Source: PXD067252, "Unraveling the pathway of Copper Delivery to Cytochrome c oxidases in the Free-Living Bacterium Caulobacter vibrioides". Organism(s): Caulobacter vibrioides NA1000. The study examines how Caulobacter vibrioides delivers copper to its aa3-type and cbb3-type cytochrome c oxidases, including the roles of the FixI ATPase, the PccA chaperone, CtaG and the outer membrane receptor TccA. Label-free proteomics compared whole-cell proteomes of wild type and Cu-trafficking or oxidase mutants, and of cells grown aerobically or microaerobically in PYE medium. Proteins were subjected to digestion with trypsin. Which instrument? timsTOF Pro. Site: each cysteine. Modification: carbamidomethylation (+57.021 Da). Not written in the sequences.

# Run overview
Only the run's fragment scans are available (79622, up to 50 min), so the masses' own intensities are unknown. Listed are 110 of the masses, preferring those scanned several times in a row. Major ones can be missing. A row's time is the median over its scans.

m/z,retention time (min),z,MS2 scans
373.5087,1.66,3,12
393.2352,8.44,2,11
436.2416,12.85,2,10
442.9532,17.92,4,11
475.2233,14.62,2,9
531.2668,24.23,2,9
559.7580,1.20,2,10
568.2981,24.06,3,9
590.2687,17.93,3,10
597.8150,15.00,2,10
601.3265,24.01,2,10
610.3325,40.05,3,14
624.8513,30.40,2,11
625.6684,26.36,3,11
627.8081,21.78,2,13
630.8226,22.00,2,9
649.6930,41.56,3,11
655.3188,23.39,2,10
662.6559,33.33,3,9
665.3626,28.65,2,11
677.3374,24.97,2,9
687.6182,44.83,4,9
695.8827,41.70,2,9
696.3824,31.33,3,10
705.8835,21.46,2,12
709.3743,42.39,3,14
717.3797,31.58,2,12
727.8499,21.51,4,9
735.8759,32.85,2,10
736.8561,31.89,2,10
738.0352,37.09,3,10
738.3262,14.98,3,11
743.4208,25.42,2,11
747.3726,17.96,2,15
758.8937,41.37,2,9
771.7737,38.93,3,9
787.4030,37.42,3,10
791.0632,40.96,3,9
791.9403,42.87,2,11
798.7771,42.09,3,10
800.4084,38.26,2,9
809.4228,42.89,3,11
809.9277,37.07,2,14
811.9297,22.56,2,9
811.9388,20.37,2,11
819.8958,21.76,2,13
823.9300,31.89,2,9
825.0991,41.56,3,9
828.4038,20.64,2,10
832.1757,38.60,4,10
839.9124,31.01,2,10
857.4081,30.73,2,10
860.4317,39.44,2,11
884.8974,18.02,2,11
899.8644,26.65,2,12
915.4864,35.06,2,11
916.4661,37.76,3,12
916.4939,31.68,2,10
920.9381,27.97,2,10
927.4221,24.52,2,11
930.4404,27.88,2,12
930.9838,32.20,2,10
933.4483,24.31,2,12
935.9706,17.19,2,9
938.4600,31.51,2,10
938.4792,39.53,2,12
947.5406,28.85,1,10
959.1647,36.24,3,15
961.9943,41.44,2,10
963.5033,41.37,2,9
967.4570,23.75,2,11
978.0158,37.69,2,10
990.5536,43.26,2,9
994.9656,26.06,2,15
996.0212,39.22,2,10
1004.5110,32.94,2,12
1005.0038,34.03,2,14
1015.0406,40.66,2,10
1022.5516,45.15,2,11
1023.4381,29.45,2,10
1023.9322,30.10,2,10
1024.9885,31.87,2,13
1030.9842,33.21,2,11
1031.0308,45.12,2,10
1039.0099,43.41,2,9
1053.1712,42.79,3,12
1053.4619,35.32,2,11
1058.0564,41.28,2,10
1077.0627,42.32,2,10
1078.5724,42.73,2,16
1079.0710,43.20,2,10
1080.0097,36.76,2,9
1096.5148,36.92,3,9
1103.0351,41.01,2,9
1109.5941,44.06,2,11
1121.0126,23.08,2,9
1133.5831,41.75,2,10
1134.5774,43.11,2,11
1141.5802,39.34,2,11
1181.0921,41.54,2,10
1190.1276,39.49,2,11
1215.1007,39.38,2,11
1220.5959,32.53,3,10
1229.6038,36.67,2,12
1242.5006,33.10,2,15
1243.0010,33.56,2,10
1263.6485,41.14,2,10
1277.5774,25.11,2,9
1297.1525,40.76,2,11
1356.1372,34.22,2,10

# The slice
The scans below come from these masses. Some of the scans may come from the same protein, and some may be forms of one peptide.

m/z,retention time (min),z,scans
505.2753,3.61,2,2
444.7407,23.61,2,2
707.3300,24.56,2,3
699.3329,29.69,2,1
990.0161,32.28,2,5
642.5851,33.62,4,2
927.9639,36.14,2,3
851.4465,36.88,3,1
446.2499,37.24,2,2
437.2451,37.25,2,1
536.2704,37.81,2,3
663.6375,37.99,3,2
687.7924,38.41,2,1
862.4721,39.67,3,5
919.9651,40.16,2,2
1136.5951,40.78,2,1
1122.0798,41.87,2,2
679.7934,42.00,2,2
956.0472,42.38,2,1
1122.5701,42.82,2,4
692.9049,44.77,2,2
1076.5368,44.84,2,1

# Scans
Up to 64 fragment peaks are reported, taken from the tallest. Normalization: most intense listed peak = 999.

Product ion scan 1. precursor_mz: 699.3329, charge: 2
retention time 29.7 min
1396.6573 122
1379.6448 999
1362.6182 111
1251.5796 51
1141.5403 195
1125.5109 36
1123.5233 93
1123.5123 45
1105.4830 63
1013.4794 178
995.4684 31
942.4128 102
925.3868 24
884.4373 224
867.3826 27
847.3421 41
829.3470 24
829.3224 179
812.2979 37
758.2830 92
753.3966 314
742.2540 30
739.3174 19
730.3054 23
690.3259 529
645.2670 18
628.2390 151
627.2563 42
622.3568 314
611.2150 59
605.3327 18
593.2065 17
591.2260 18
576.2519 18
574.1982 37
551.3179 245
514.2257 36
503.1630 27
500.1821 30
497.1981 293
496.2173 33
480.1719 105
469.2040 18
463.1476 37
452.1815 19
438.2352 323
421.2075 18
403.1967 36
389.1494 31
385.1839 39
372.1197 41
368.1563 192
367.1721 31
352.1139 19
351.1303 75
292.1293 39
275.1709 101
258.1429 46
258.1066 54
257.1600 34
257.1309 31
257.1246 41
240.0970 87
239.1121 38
Marked peaks:
mz,ion
275.17,y2
438.24,y3
551.32,y4
622.36,y5
753.40,y6
884.44,y7
1013.48,y8
1141.54,y9
257.12,b2
385.18,b3
514.23,b4
645.27,b5
847.34,b7
257.16,y2-H2O
258.14,y2-NH3
421.21,y3-NH3
605.33,y5-NH3
995.47,y8-H2O
1123.52,y9-H2O
1251.58,y10-H2O
239.11,b2-H2O
240.10,b2-NH3
367.17,b3-H2O
368.16,b3-NH3
496.22,b4-H2O
497.20,b4-NH3
627.26,b5-H2O
628.24,b5-NH3
942.41,b8-H2O
1105.48,b9-H2O
690.33,prec-H2O++
258.11,int(QE)
292.13,int(YQ)
389.15,int(QEM)
Interpretation: QQQEMMALYQK [firm, 99%]
From: Membrane protein insertase YidC (yidC, B8H1E8)

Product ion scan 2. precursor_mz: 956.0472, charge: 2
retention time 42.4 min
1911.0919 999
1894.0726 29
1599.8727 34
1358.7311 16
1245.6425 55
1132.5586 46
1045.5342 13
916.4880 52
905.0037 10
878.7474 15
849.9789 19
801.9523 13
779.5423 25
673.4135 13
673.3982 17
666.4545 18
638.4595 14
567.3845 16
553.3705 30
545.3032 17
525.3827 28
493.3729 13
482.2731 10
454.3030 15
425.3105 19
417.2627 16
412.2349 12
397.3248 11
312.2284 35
Marked peaks:
mz,ion
545.30,y5
673.40,y6
916.49,y9
1045.53,y10
1132.56,y11
1245.64,y12
1358.73,y13
1599.87,y15
849.98,y16++
312.23,b3
425.31,b4
553.37,b5
666.45,b6
779.54,b7
638.46,a6
1911.09,prec
454.30,int(VLQL)
Interpretation: LVVLQLLSEGADKEAVAR [firm, 99%]
From: FrnE protein (CCNA_01919, A0A0H3C932)

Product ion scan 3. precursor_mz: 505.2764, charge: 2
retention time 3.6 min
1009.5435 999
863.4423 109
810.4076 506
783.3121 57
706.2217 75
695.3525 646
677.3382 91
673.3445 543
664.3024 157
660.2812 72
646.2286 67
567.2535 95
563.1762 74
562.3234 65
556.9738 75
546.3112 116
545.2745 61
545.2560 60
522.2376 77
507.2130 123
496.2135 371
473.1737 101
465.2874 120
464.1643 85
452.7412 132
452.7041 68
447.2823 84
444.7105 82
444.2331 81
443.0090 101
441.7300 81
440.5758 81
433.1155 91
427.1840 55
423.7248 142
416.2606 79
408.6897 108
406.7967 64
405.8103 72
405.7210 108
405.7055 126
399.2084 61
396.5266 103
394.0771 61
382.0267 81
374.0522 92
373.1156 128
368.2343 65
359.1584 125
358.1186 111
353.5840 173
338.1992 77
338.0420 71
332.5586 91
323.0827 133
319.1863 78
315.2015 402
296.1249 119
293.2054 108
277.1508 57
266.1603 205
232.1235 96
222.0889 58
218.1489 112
Marked peaks:
mz,ion
218.15,y2
315.20,y3
545.26,y5
673.34,y6
810.41,y7
405.71,y7++
465.29,b4
695.35,b6
863.44,b8
319.19,b3-H2O
447.28,b4-H2O
677.34,b6-H2O
1009.54,prec
496.21,int(HKDD)
Interpretation: AKHKDDPAK [firm, 99%]
From: Membrane protein insertase YidC (yidC, B8H1E8)

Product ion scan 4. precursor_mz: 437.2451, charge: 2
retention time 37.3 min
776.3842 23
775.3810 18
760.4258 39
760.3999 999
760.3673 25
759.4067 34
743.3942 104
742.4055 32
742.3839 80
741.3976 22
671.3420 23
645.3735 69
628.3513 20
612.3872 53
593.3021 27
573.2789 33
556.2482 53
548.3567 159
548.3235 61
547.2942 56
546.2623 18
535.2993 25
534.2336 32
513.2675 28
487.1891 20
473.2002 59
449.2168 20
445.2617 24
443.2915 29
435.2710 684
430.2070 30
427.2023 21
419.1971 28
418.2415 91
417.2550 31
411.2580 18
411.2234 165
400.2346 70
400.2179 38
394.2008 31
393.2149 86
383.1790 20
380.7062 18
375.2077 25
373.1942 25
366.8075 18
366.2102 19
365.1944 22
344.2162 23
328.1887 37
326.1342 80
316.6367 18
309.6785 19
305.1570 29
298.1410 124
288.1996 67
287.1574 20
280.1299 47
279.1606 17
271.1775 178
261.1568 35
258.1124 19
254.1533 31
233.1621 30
Marked peaks:
mz,ion
288.20,y2
435.27,y3
548.36,y4
645.37,y5
760.40,y6
380.71,y6++
326.13,b3
271.18,y2-NH3
418.24,y3-NH3
628.35,y5-NH3
742.38,y6-H2O
298.14,a3
473.20,int(DD[-18.0106]LF)
Interpretation: IDD[-18.0106]LFLR [good, 85%] or none of these [speculative, 15%]
From: Membrane protein insertase YidC (yidC, B8H1E8)

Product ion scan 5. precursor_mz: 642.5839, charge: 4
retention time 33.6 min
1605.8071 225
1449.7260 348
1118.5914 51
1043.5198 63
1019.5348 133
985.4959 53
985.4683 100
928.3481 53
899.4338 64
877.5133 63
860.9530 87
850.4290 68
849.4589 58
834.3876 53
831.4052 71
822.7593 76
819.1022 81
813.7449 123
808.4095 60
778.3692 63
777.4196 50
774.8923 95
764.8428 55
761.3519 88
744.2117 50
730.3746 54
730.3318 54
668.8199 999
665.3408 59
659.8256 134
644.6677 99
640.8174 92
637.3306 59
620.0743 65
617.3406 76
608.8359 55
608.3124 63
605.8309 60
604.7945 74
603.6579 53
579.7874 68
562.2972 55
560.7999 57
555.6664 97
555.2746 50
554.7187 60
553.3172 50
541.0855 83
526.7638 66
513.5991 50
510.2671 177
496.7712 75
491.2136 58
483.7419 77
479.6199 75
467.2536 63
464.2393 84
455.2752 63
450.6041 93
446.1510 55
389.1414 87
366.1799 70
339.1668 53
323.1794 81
Marked peaks:
mz,ion
604.79,y10++
668.82,y12++
1449.73,y13
774.89,y14++
1605.81,y15
778.37,b7
1019.53,b10
510.27,b10++
1118.59,b11
659.83,y12-H2O++
339.17,b3-NH3
761.35,b7-NH3
831.41,b8-H2O
Interpretation: NQIVHEGAIGVLGATDEQKLEM[+15.9949]AK [good, 90%]
From: Membrane protein insertase YidC (yidC, B8H1E8)

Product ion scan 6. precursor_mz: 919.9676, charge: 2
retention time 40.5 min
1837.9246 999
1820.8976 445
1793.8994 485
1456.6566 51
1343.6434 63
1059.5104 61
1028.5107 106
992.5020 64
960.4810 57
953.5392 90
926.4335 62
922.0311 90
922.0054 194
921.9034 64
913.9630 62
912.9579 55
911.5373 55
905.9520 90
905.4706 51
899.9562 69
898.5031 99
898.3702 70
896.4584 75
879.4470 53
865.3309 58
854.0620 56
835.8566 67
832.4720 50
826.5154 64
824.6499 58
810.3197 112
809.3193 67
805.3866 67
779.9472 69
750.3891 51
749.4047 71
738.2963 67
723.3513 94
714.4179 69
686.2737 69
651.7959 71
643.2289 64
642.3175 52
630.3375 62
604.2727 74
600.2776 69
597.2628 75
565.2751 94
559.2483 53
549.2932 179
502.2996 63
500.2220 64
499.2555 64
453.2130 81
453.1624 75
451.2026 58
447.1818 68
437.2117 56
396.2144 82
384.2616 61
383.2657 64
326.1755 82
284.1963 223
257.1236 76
Marked peaks:
mz,ion
549.29,y5
749.40,y7
896.46,y8
1456.66,y13
284.20,b3
383.27,b4
630.34,y6-H2O
879.45,y8-NH3
805.39,y15-NH3++
926.43,b9-NH3
Interpretation: VIAVDDQAMFTVTDSVK [good, 90%]
From: Membrane protein insertase YidC (yidC, B8H1E8)

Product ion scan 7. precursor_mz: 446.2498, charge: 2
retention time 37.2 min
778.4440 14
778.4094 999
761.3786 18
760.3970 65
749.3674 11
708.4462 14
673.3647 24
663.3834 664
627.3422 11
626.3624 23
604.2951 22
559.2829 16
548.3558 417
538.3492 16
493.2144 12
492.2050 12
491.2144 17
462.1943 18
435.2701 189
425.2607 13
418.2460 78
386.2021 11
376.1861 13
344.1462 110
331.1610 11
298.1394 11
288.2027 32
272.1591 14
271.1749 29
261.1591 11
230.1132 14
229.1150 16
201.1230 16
Against scan 4, this peptide measures about 18.01 Da heavier. Recurring here: that scan's y2, y3 and y4. Moved by the same mass: that scan's b3 to 344.15, y5 to 663.38, y6 to 778.41.
Marked peaks:
mz,ion
288.20,y2
435.27,y3
548.36,y4
663.38,y5
778.41,y6
229.12,b2
344.15,b3
604.30,b5
271.17,y2-NH3
418.25,y3-NH3
760.40,y6-H2O
761.38,y6-NH3
201.12,a2
261.16,int(LF)
376.19,int(DLF)
491.21,int(DDLF)
Interpretation: IDDLFLR [firm, 99%]
From: Membrane protein insertase YidC (yidC, B8H1E8)

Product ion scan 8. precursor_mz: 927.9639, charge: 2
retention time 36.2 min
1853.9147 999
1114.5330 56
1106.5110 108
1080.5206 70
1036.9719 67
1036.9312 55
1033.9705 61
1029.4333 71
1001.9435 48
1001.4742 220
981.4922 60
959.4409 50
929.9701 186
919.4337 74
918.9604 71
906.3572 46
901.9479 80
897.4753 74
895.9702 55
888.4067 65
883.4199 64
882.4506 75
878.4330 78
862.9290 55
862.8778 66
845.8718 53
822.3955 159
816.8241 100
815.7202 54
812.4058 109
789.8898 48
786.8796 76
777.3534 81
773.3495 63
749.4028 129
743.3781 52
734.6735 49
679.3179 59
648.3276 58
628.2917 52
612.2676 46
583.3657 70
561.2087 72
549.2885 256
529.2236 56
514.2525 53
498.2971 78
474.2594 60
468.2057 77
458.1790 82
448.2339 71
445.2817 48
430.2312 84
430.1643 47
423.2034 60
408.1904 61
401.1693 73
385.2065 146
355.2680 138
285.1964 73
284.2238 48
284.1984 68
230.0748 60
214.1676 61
Relative to scan 6, the neutral mass is about 15.99 Da heavier. Recurring here: scan 6's b3, y5 and y7.
Marked peaks:
mz,ion
448.23,y4
549.29,y5
749.40,y7
1114.53,y10
679.32,y12++
878.43,y16++
284.20,b3
498.30,b5
812.41,b8
959.44,b9
1106.51,b10
430.23,y4-H2O
777.35,y14-H2O++
918.96,prec-H2O++
919.43,prec-NH3++
401.17,int(AVDD)
Interpretation: VIAVDDQAM[+15.9949]FTVTDSVK [firm, 99%]
From: Membrane protein insertase YidC (yidC, B8H1E8)

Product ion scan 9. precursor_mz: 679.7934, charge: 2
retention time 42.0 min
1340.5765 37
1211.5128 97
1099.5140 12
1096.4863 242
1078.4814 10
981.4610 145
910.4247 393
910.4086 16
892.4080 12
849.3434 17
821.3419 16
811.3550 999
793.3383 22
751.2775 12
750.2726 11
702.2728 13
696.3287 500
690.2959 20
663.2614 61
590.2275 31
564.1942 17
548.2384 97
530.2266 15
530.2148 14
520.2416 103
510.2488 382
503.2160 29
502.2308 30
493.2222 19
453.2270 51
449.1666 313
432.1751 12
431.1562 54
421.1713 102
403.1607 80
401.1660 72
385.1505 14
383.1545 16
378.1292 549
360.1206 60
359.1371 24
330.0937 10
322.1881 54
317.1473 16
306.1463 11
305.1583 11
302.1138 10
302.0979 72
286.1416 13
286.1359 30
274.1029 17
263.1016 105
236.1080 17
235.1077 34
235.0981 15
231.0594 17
Marked peaks:
mz,ion
322.19,y2
453.23,y3
510.25,y4
696.33,y5
811.36,y6
910.42,y7
981.46,y8
1096.49,y9
1211.51,y10
263.10,b2
378.13,b3
449.17,b4
548.24,b5
663.26,b6
849.34,b7
305.16,y2-NH3
493.22,y4-NH3
793.34,y6-H2O
892.41,y7-H2O
1078.48,y9-H2O
360.12,b3-H2O
431.16,b4-H2O
530.23,b5-H2O
235.11,a2
421.17,a4
520.24,a5
821.34,a7
231.06,int(DD)
286.14,int(DAV)
302.10,int(DDA)
302.11,int(DW)
359.14,int(DWG)
401.17,int(DDAV)
Interpretation: FDDAVDWGMFR [firm, 99%]
From: Membrane protein insertase YidC (yidC, B8H1E8)

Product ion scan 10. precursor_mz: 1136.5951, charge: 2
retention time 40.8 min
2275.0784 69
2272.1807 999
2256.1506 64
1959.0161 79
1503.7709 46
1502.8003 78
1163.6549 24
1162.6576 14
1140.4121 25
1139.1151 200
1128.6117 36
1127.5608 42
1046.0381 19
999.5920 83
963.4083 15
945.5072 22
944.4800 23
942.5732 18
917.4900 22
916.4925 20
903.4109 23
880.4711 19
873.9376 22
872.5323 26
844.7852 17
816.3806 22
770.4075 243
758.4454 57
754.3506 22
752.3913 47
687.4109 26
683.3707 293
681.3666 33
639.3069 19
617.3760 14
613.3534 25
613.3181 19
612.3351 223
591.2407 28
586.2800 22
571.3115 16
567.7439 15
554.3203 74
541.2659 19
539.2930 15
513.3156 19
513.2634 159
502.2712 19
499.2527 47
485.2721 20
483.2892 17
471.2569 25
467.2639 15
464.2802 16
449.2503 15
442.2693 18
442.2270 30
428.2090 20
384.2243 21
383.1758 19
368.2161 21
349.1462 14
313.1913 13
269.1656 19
Marked peaks:
mz,ion
687.41,y6
758.45,y7
942.57,y9
999.59,y10
1162.66,y11
1502.80,y14
880.47,y17++
944.48,y19++
1959.02,y20
442.23,b5
513.26,b6
612.34,b7
683.37,b8
770.41,b9
752.39,b9-H2O
485.27,a6
2272.18,prec
313.19,int(GALA)
384.22,int(LAAQ)
Interpretation: ALEAGAVASPDQYGALAAQEVLK [firm, 99%]
From: Glutathione hydrolase proenzyme (CCNA_00103, A0A0H3C2R7)

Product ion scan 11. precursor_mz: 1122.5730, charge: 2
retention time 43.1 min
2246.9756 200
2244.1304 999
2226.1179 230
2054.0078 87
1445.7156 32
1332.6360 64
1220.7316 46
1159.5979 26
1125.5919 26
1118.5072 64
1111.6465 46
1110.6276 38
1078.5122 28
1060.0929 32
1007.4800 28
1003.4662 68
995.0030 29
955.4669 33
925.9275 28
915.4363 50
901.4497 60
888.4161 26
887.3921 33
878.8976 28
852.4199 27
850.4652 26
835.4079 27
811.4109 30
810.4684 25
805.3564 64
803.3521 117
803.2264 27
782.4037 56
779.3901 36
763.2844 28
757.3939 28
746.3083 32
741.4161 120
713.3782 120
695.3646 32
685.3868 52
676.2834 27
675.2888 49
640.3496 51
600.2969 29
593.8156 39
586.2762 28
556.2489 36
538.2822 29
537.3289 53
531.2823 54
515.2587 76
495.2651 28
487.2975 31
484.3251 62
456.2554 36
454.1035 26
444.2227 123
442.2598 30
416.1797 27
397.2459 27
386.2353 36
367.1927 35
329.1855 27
Marked peaks:
mz,ion
444.22,y4
515.26,y5
675.29,y6
803.35,y8
1003.47,y10
1118.51,y11
1332.64,y13
1445.72,y14
329.19,b4
442.26,b5
695.36,b8-NH3
782.40,b9-NH3
2244.13,prec
Interpretation: GSIALNGVSLTLN[+0.9840]TVGACAPDGR [good, 90%]
From: Riboflavin synthase (CCNA_00930, A0A0H3C6P4)

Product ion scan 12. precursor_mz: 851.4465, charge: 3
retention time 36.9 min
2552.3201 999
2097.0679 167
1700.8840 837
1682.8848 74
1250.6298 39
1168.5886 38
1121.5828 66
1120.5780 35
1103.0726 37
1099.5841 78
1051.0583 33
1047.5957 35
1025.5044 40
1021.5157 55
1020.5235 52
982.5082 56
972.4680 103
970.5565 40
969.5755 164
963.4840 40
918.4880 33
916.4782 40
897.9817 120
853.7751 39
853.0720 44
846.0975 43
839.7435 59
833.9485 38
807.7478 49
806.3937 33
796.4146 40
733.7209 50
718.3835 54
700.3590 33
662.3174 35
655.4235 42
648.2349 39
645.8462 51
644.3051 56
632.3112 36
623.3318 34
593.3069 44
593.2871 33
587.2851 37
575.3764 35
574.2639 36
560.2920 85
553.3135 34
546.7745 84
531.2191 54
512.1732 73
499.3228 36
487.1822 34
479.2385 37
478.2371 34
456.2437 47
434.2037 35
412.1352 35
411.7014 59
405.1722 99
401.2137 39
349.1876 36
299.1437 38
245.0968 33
Marked peaks:
mz,ion
349.19,y3
478.24,y4
632.31,y11++
2097.07,y20
456.24,b4
593.31,b5
963.48,b9
1020.52,b10
560.29,b11++
Interpretation: N[+0.9840]QIVHEGAIGVLGATDEQKLEMAK [speculative, 35%] or NQ[+0.9840]IVHEGAIGVLGATDEQKLEMAK [speculative, 30%] or none of these [speculative, 35%]
Positional isomers that this scan does not fully resolve.
From: Membrane protein insertase YidC (yidC, B8H1E8), if the peptide is right

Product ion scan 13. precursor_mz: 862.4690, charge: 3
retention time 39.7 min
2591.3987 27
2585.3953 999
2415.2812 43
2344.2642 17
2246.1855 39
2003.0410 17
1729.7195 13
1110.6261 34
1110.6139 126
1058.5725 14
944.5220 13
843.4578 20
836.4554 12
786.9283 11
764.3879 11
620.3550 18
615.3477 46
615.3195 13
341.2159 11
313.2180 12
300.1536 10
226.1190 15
Marked peaks:
mz,ion
615.35,y5
843.46,y7
1110.61,y10
944.52,y17++
2003.04,y18
1058.57,y19++
2344.26,y21
2415.28,y22
341.22,b4
786.93,b15++
2585.40,prec
300.15,int(AVE)
Interpretation: AVAVELDHGLLNDKPGLEVPTLER [good, 90%]
From: 6-carboxy-5,6,7,8-tetrahydropterin synthase (CCNA_03260, A0A0H3CB73)

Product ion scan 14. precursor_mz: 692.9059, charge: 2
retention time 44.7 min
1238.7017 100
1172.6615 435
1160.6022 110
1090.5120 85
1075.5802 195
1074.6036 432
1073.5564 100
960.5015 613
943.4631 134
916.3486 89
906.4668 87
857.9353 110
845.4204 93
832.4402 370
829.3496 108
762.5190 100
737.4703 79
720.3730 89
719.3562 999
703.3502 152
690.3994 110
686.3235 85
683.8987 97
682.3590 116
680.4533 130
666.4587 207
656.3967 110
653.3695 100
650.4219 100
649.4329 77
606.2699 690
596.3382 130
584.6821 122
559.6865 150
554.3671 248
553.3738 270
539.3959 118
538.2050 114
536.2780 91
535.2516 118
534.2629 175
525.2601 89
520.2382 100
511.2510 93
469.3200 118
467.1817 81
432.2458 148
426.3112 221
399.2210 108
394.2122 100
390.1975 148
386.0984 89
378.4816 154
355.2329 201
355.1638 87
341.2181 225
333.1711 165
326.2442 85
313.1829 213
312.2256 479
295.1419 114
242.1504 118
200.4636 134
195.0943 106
Compared with scan 2, the neutral mass is about 526.28 Da lighter. The peaks in common include scan 2's b3, b5 and b6. Moved by the same mass: scan 2's y9 to 390.20 (y4 here), y11 to 606.27 (y6 here), y12 to 719.36 (y7 here), y13 to 832.44 (y8 here).
Marked peaks:
mz,ion
333.17,y3
390.20,y4
606.27,y6
719.36,y7
832.44,y8
960.50,y9
1172.66,y11
312.23,b3
553.37,b5
666.46,b6
1238.70,b12
943.46,y9-NH3
649.43,b6-NH3
762.52,b7-NH3
683.90,prec-H2O++
242.15,int(LQ)
341.22,int(VLQ)
355.23,int(LQL)
Interpretation: LVVLQLLSEGADK [firm, 99%]
From: FrnE protein (CCNA_01919, A0A0H3C932)

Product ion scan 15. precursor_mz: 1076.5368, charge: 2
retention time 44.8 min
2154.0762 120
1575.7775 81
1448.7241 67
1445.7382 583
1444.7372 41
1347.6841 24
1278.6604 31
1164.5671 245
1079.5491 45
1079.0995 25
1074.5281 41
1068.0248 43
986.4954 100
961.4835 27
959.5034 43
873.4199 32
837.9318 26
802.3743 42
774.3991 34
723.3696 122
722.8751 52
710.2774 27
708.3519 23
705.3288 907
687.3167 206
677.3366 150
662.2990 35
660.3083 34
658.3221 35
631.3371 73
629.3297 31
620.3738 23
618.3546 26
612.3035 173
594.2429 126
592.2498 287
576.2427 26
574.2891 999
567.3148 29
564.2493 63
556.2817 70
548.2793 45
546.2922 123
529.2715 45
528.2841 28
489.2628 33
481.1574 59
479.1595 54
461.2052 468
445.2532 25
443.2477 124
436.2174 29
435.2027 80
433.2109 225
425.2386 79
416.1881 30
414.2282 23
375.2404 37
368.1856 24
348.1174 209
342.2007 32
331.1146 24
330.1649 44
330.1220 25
Marked peaks: no ion series assigned
Interpretation: not identified
A peptide near this m/z would explain some peaks: MTDILMPALSPTMEEGTLAK, charge 2, m/z 1075.04; its peaks: b4 461.21, b5 574.29, b6 705.33, b8 873.42, y13 1347.68, y14 1444.74, y15 1575.78

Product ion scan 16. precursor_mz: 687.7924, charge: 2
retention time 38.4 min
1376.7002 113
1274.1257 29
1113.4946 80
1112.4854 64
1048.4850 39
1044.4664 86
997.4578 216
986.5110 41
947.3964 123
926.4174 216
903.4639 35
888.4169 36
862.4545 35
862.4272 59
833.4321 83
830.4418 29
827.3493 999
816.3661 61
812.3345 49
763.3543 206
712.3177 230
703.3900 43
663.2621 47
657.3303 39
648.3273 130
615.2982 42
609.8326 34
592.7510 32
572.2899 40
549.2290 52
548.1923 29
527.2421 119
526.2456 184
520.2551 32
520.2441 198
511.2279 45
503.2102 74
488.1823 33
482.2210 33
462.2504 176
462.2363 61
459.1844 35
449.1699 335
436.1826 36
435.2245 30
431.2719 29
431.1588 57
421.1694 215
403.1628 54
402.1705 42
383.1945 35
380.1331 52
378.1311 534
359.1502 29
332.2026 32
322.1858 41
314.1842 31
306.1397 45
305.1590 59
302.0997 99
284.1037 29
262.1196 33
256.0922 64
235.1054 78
Compared with scan 9, this peptide measures about 16.00 Da heavier. Recurring here: that scan's b3, b4, b6 and y2. Shifted by that mass: that scan's y4 to 526.25, y5 to 712.32, y6 to 827.35, y7 to 926.42, y8 to 997.46.
Marked peaks:
mz,ion
322.19,y2
526.25,y4
712.32,y5
827.35,y6
926.42,y7
997.46,y8
1112.49,y9
378.13,b3
449.17,b4
663.26,b6
305.16,y2-NH3
648.33,y5-CH4SO
763.35,y6-CH4SO
862.43,y7-CH4SO
1048.49,y9-CH4SO
431.16,b4-H2O
235.11,a2
421.17,a4
302.10,int(DDA)
1113.49,y9 isotope
Interpretation: FDDAVDWGM[+15.9949]FR [firm, 99%]
From: Membrane protein insertase YidC (yidC, B8H1E8)

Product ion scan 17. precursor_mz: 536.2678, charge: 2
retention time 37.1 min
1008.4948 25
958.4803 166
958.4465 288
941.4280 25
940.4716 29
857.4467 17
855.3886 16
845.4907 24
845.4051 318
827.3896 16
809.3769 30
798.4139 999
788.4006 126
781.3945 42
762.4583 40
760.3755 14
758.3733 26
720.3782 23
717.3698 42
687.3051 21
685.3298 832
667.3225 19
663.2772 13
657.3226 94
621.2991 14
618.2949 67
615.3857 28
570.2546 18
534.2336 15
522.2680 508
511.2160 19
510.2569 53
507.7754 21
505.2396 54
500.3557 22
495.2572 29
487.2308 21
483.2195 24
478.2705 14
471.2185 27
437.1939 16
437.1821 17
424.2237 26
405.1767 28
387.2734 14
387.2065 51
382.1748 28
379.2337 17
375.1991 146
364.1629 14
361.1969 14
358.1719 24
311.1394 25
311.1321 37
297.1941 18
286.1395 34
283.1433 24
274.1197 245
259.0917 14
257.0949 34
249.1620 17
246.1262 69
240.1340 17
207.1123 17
Marked peaks:
mz,ion
375.20,y3
522.27,y4
685.33,y5
798.41,y6
958.45,y7
274.12,b2
387.21,b3
358.17,y3-NH3
505.24,y4-NH3
667.32,y5-H2O
781.39,y6-NH3
941.43,y7-NH3
471.22,y7-NH3++
246.13,a2
283.14,int(YF-CO)
311.14,int(YF)
382.17,int(YFA)
424.22,int(LYF)
495.26,int(LYFA)
511.22,int(YFAE)
Interpretation: LCLYFAER [firm, 99%]
From: 6-carboxy-5,6,7,8-tetrahydropterin synthase (CCNA_03260, A0A0H3CB73)

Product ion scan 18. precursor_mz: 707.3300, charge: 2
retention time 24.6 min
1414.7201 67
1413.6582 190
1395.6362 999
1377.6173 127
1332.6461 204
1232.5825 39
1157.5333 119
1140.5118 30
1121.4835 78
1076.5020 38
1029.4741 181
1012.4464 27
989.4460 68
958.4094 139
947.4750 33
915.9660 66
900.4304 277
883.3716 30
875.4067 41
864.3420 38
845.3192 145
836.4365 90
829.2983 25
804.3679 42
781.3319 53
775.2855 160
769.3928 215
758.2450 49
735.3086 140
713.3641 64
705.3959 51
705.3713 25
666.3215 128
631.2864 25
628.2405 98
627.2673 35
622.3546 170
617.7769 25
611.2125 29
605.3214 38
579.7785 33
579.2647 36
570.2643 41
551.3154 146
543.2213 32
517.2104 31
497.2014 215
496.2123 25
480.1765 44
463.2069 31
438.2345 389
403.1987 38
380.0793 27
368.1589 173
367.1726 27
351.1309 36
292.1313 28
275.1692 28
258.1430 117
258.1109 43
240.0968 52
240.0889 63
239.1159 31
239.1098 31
Against scan 1, this peptide measures about 15.99 Da heavier. Recurring here: scan 1's y2, y3, y4 and y5. Moved by the same mass: scan 1's y6 to 769.39, y7 to 900.43, y8 to 1029.47, y9 to 1157.53.
Marked peaks:
mz,ion
275.17,y2
438.23,y3
551.32,y4
622.35,y5
769.39,y6
900.43,y7
1029.47,y8
1157.53,y9
579.26,y9++
258.14,y2-NH3
605.32,y5-NH3
705.40,y6-CH4SO
836.44,y7-CH4SO
1012.45,y8-NH3
1140.51,y9-NH3
570.26,y9-H2O++
239.12,b2-H2O
240.10,b2-NH3
367.17,b3-H2O
368.16,b3-NH3
496.21,b4-H2O
497.20,b4-NH3
628.24,b5-NH3
845.32,b7-H2O
958.41,b8-H2O
1121.48,b9-H2O
292.13,int(YQ)
463.21,int(MM[+15.9949]AL)
517.21,int(QQEM)
Interpretation: QQQEMM[+15.9949]ALYQK [firm, 99%]
From: Membrane protein insertase YidC (yidC, B8H1E8)

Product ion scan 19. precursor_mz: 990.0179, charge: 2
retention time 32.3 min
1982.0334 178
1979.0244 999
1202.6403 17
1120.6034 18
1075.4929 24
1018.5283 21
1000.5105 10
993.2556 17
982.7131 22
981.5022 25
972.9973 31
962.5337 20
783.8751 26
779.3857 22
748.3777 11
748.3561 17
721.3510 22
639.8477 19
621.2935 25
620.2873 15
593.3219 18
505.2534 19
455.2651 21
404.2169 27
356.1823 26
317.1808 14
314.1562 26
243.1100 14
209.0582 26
Marked peaks:
mz,ion
404.22,y3
620.29,y5
748.36,y7
243.11,b2
455.27,b4
721.35,b6
1000.51,y10-NH3
981.50,prec-NH3++
1979.02,prec
Interpretation: NQIVHEGAIGVLGATDEQK [good, 90%]
From: Membrane protein insertase YidC (yidC, B8H1E8)

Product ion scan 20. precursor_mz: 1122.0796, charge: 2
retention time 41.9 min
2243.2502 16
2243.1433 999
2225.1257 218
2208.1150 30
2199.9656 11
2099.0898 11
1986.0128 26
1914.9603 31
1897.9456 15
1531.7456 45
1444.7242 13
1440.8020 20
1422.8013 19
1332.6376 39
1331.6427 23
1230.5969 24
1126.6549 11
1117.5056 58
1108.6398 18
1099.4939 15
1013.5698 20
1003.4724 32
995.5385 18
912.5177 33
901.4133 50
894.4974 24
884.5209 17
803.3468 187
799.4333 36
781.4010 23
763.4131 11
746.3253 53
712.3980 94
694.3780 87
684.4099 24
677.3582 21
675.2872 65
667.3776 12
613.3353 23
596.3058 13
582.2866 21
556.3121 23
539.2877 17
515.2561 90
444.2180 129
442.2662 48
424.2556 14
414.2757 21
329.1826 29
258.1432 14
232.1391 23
Against scan 11, the neutral mass is about 0.99 Da lighter. Shared peaks include scan 11's b4, b5, y4, y5, y6, y8 and y10. Shifted by that mass: scan 11's y11 to 1117.51, y13 to 1331.64, y14 to 1444.72.
Marked peaks:
mz,ion
232.14,y2
444.22,y4
515.26,y5
675.29,y6
746.33,y7
803.35,y8
1003.47,y10
1117.51,y11
1230.60,y12
1331.64,y13
1444.72,y14
1531.75,y15
1914.96,y19
1986.01,y20
2099.09,y21
258.14,b3
329.18,b4
442.27,b5
556.31,b6
613.34,b7
712.40,b8
799.43,b9
912.52,b10
1013.57,b11
1126.65,b12
1440.80,b15
1099.49,y11-H2O
1897.95,y19-NH3
424.26,b5-H2O
539.29,b6-NH3
596.31,b7-NH3
694.38,b8-H2O
894.50,b10-H2O
995.54,b11-H2O
1108.64,b12-H2O
1422.80,b15-H2O
884.52,a10
2243.14,prec
Interpretation: GSIALNGVSLTLNTVGACAPDGR [firm, 99%]
From: Riboflavin synthase (CCNA_00930, A0A0H3C6P4)

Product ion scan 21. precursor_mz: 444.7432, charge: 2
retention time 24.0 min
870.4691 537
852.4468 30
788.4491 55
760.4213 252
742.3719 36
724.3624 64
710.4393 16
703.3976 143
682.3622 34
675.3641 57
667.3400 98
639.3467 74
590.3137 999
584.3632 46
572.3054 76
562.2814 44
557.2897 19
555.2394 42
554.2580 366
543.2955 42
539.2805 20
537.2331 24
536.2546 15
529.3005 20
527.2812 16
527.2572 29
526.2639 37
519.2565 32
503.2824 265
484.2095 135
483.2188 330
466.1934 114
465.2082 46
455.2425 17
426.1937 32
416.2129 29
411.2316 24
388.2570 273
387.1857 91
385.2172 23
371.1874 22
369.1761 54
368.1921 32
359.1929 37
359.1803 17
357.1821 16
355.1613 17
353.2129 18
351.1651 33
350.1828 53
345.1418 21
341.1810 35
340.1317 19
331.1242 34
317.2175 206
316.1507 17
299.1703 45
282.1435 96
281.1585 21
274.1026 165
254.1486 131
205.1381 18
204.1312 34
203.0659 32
Marked peaks:
mz,ion
204.13,y2
317.22,y3
388.26,y4
503.28,y5
590.31,y6
703.40,y7
760.42,y8
299.17,b3
742.37,b8
572.31,y6-H2O
281.16,b3-H2O
282.14,b3-NH3
368.19,b4-H2O
369.18,b4-NH3
483.22,b5-H2O
554.26,b6-H2O
555.24,b6-NH3
667.34,b7-H2O
724.36,b8-H2O
203.07,int(SD)
274.10,int(SDA)
316.15,int(ISD)
387.19,int(ISDA)
Interpretation: QGISDALGK [firm, 99%]
From: Membrane protein insertase YidC (yidC, B8H1E8)

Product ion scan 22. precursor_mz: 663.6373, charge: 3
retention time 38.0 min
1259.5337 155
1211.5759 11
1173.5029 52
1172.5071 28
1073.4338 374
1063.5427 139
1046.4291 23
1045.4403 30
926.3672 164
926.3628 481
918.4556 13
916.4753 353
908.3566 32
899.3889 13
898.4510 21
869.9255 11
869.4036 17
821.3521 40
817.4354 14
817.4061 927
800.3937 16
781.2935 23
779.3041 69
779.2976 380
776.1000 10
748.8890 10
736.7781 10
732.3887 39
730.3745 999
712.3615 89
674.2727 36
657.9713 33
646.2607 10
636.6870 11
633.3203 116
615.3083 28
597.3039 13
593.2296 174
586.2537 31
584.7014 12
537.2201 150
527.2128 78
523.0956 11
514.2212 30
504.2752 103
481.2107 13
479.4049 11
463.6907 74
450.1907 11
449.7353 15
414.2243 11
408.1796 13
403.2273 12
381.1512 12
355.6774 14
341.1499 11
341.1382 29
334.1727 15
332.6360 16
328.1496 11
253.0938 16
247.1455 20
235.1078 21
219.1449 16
Marked peaks:
mz,ion
403.23,y3
504.28,y4
633.32,y5
730.37,y6
817.41,y7
916.48,y8
1063.54,y9
253.09,b2
593.23,b6
332.64,b7++
779.30,b8
926.36,b9
463.69,b9++
1073.43,b10
537.22,b10++
1172.51,b11
1259.53,b12
615.31,y5-H2O
712.36,y6-H2O
449.74,y8-H2O++
597.30,y10-NH3++
646.26,b7-H2O
381.15,b8-H2O++
908.36,b9-H2O
1045.44,a10
657.97,prec-NH3+++
247.15,int(FV)
328.15,int(PET)
481.21,int(ADFF)
527.21,int(PGGEAD)
Interpretation: HDPGGEADFFVSPETLDR [firm, 99%]
From: Riboflavin synthase (CCNA_00930, A0A0H3C6P4)

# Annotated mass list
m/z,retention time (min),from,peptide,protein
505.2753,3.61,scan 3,AKHKDDPAK,yidC
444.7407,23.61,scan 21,QGISDALGK,yidC
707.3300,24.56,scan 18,QQQEMM[+15.9949]ALYQK,yidC
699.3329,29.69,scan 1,QQQEMMALYQK,yidC
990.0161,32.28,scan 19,NQIVHEGAIGVLGATDEQK,yidC
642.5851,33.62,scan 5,NQIVHEGAIGVLGATDEQKLEM[+15.9949]AK,yidC
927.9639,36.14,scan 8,VIAVDDQAM[+15.9949]FTVTDSVK,yidC
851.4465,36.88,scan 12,N[+0.9840]QIVHEGAIGVLGATDEQKLEMAK (only a guess),"yidC, if the peptide is right"
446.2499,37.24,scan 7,IDDLFLR,yidC
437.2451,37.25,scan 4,IDD[-18.0106]LFLR,yidC
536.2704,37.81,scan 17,LCLYFAER,"6-carboxy-5,6,7,8-tetrahydropterin synthase (A0A0H3CB73)"
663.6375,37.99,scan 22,HDPGGEADFFVSPETLDR,Riboflavin synthase (A0A0H3C6P4)
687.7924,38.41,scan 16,FDDAVDWGM[+15.9949]FR,yidC
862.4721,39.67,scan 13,AVAVELDHGLLNDKPGLEVPTLER,"6-carboxy-5,6,7,8-tetrahydropterin synthase (A0A0H3CB73)"
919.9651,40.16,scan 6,VIAVDDQAMFTVTDSVK,yidC
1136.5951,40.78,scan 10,ALEAGAVASPDQYGALAAQEVLK,Glutathione hydrolase proenzyme (A0A0H3C2R7)
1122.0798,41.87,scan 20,GSIALNGVSLTLNTVGACAPDGR,Riboflavin synthase (A0A0H3C6P4)
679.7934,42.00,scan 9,FDDAVDWGMFR,yidC
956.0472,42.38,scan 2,LVVLQLLSEGADKEAVAR,FrnE protein (A0A0H3C932)
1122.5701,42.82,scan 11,GSIALNGVSLTLN[+0.9840]TVGACAPDGR,Riboflavin synthase (A0A0H3C6P4)
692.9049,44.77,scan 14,LVVLQLLSEGADK,FrnE protein (A0A0H3C932)
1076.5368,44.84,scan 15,unassigned,-

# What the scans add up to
- Scans 1, 3, 4, 5, 6, 7, 8, 9, 16, 18, 19 and 21: 8 peptides of Membrane protein insertase YidC (yidC, B8H1E8). These scans cover residues 97-103, 178-194, 212-244, 358-368 and 429-448 of its 615 residues. Scan 12 may belong here too.
- Scans 2 and 14: 2 peptides of FrnE protein (CCNA_01919, A0A0H3C932). These scans cover residues 154-171 of its 214 residues.
- Scans 11, 20 and 22: 2 peptides of Riboflavin synthase (CCNA_00930, A0A0H3C6P4). These scans cover residues 52-69 and 136-158 of its 205 residues.
- Scans 13 and 17: 2 peptides of 6-carboxy-5,6,7,8-tetrahydropterin synthase (CCNA_03260, A0A0H3CB73). These scans cover residues 64-95 of its 121 residues.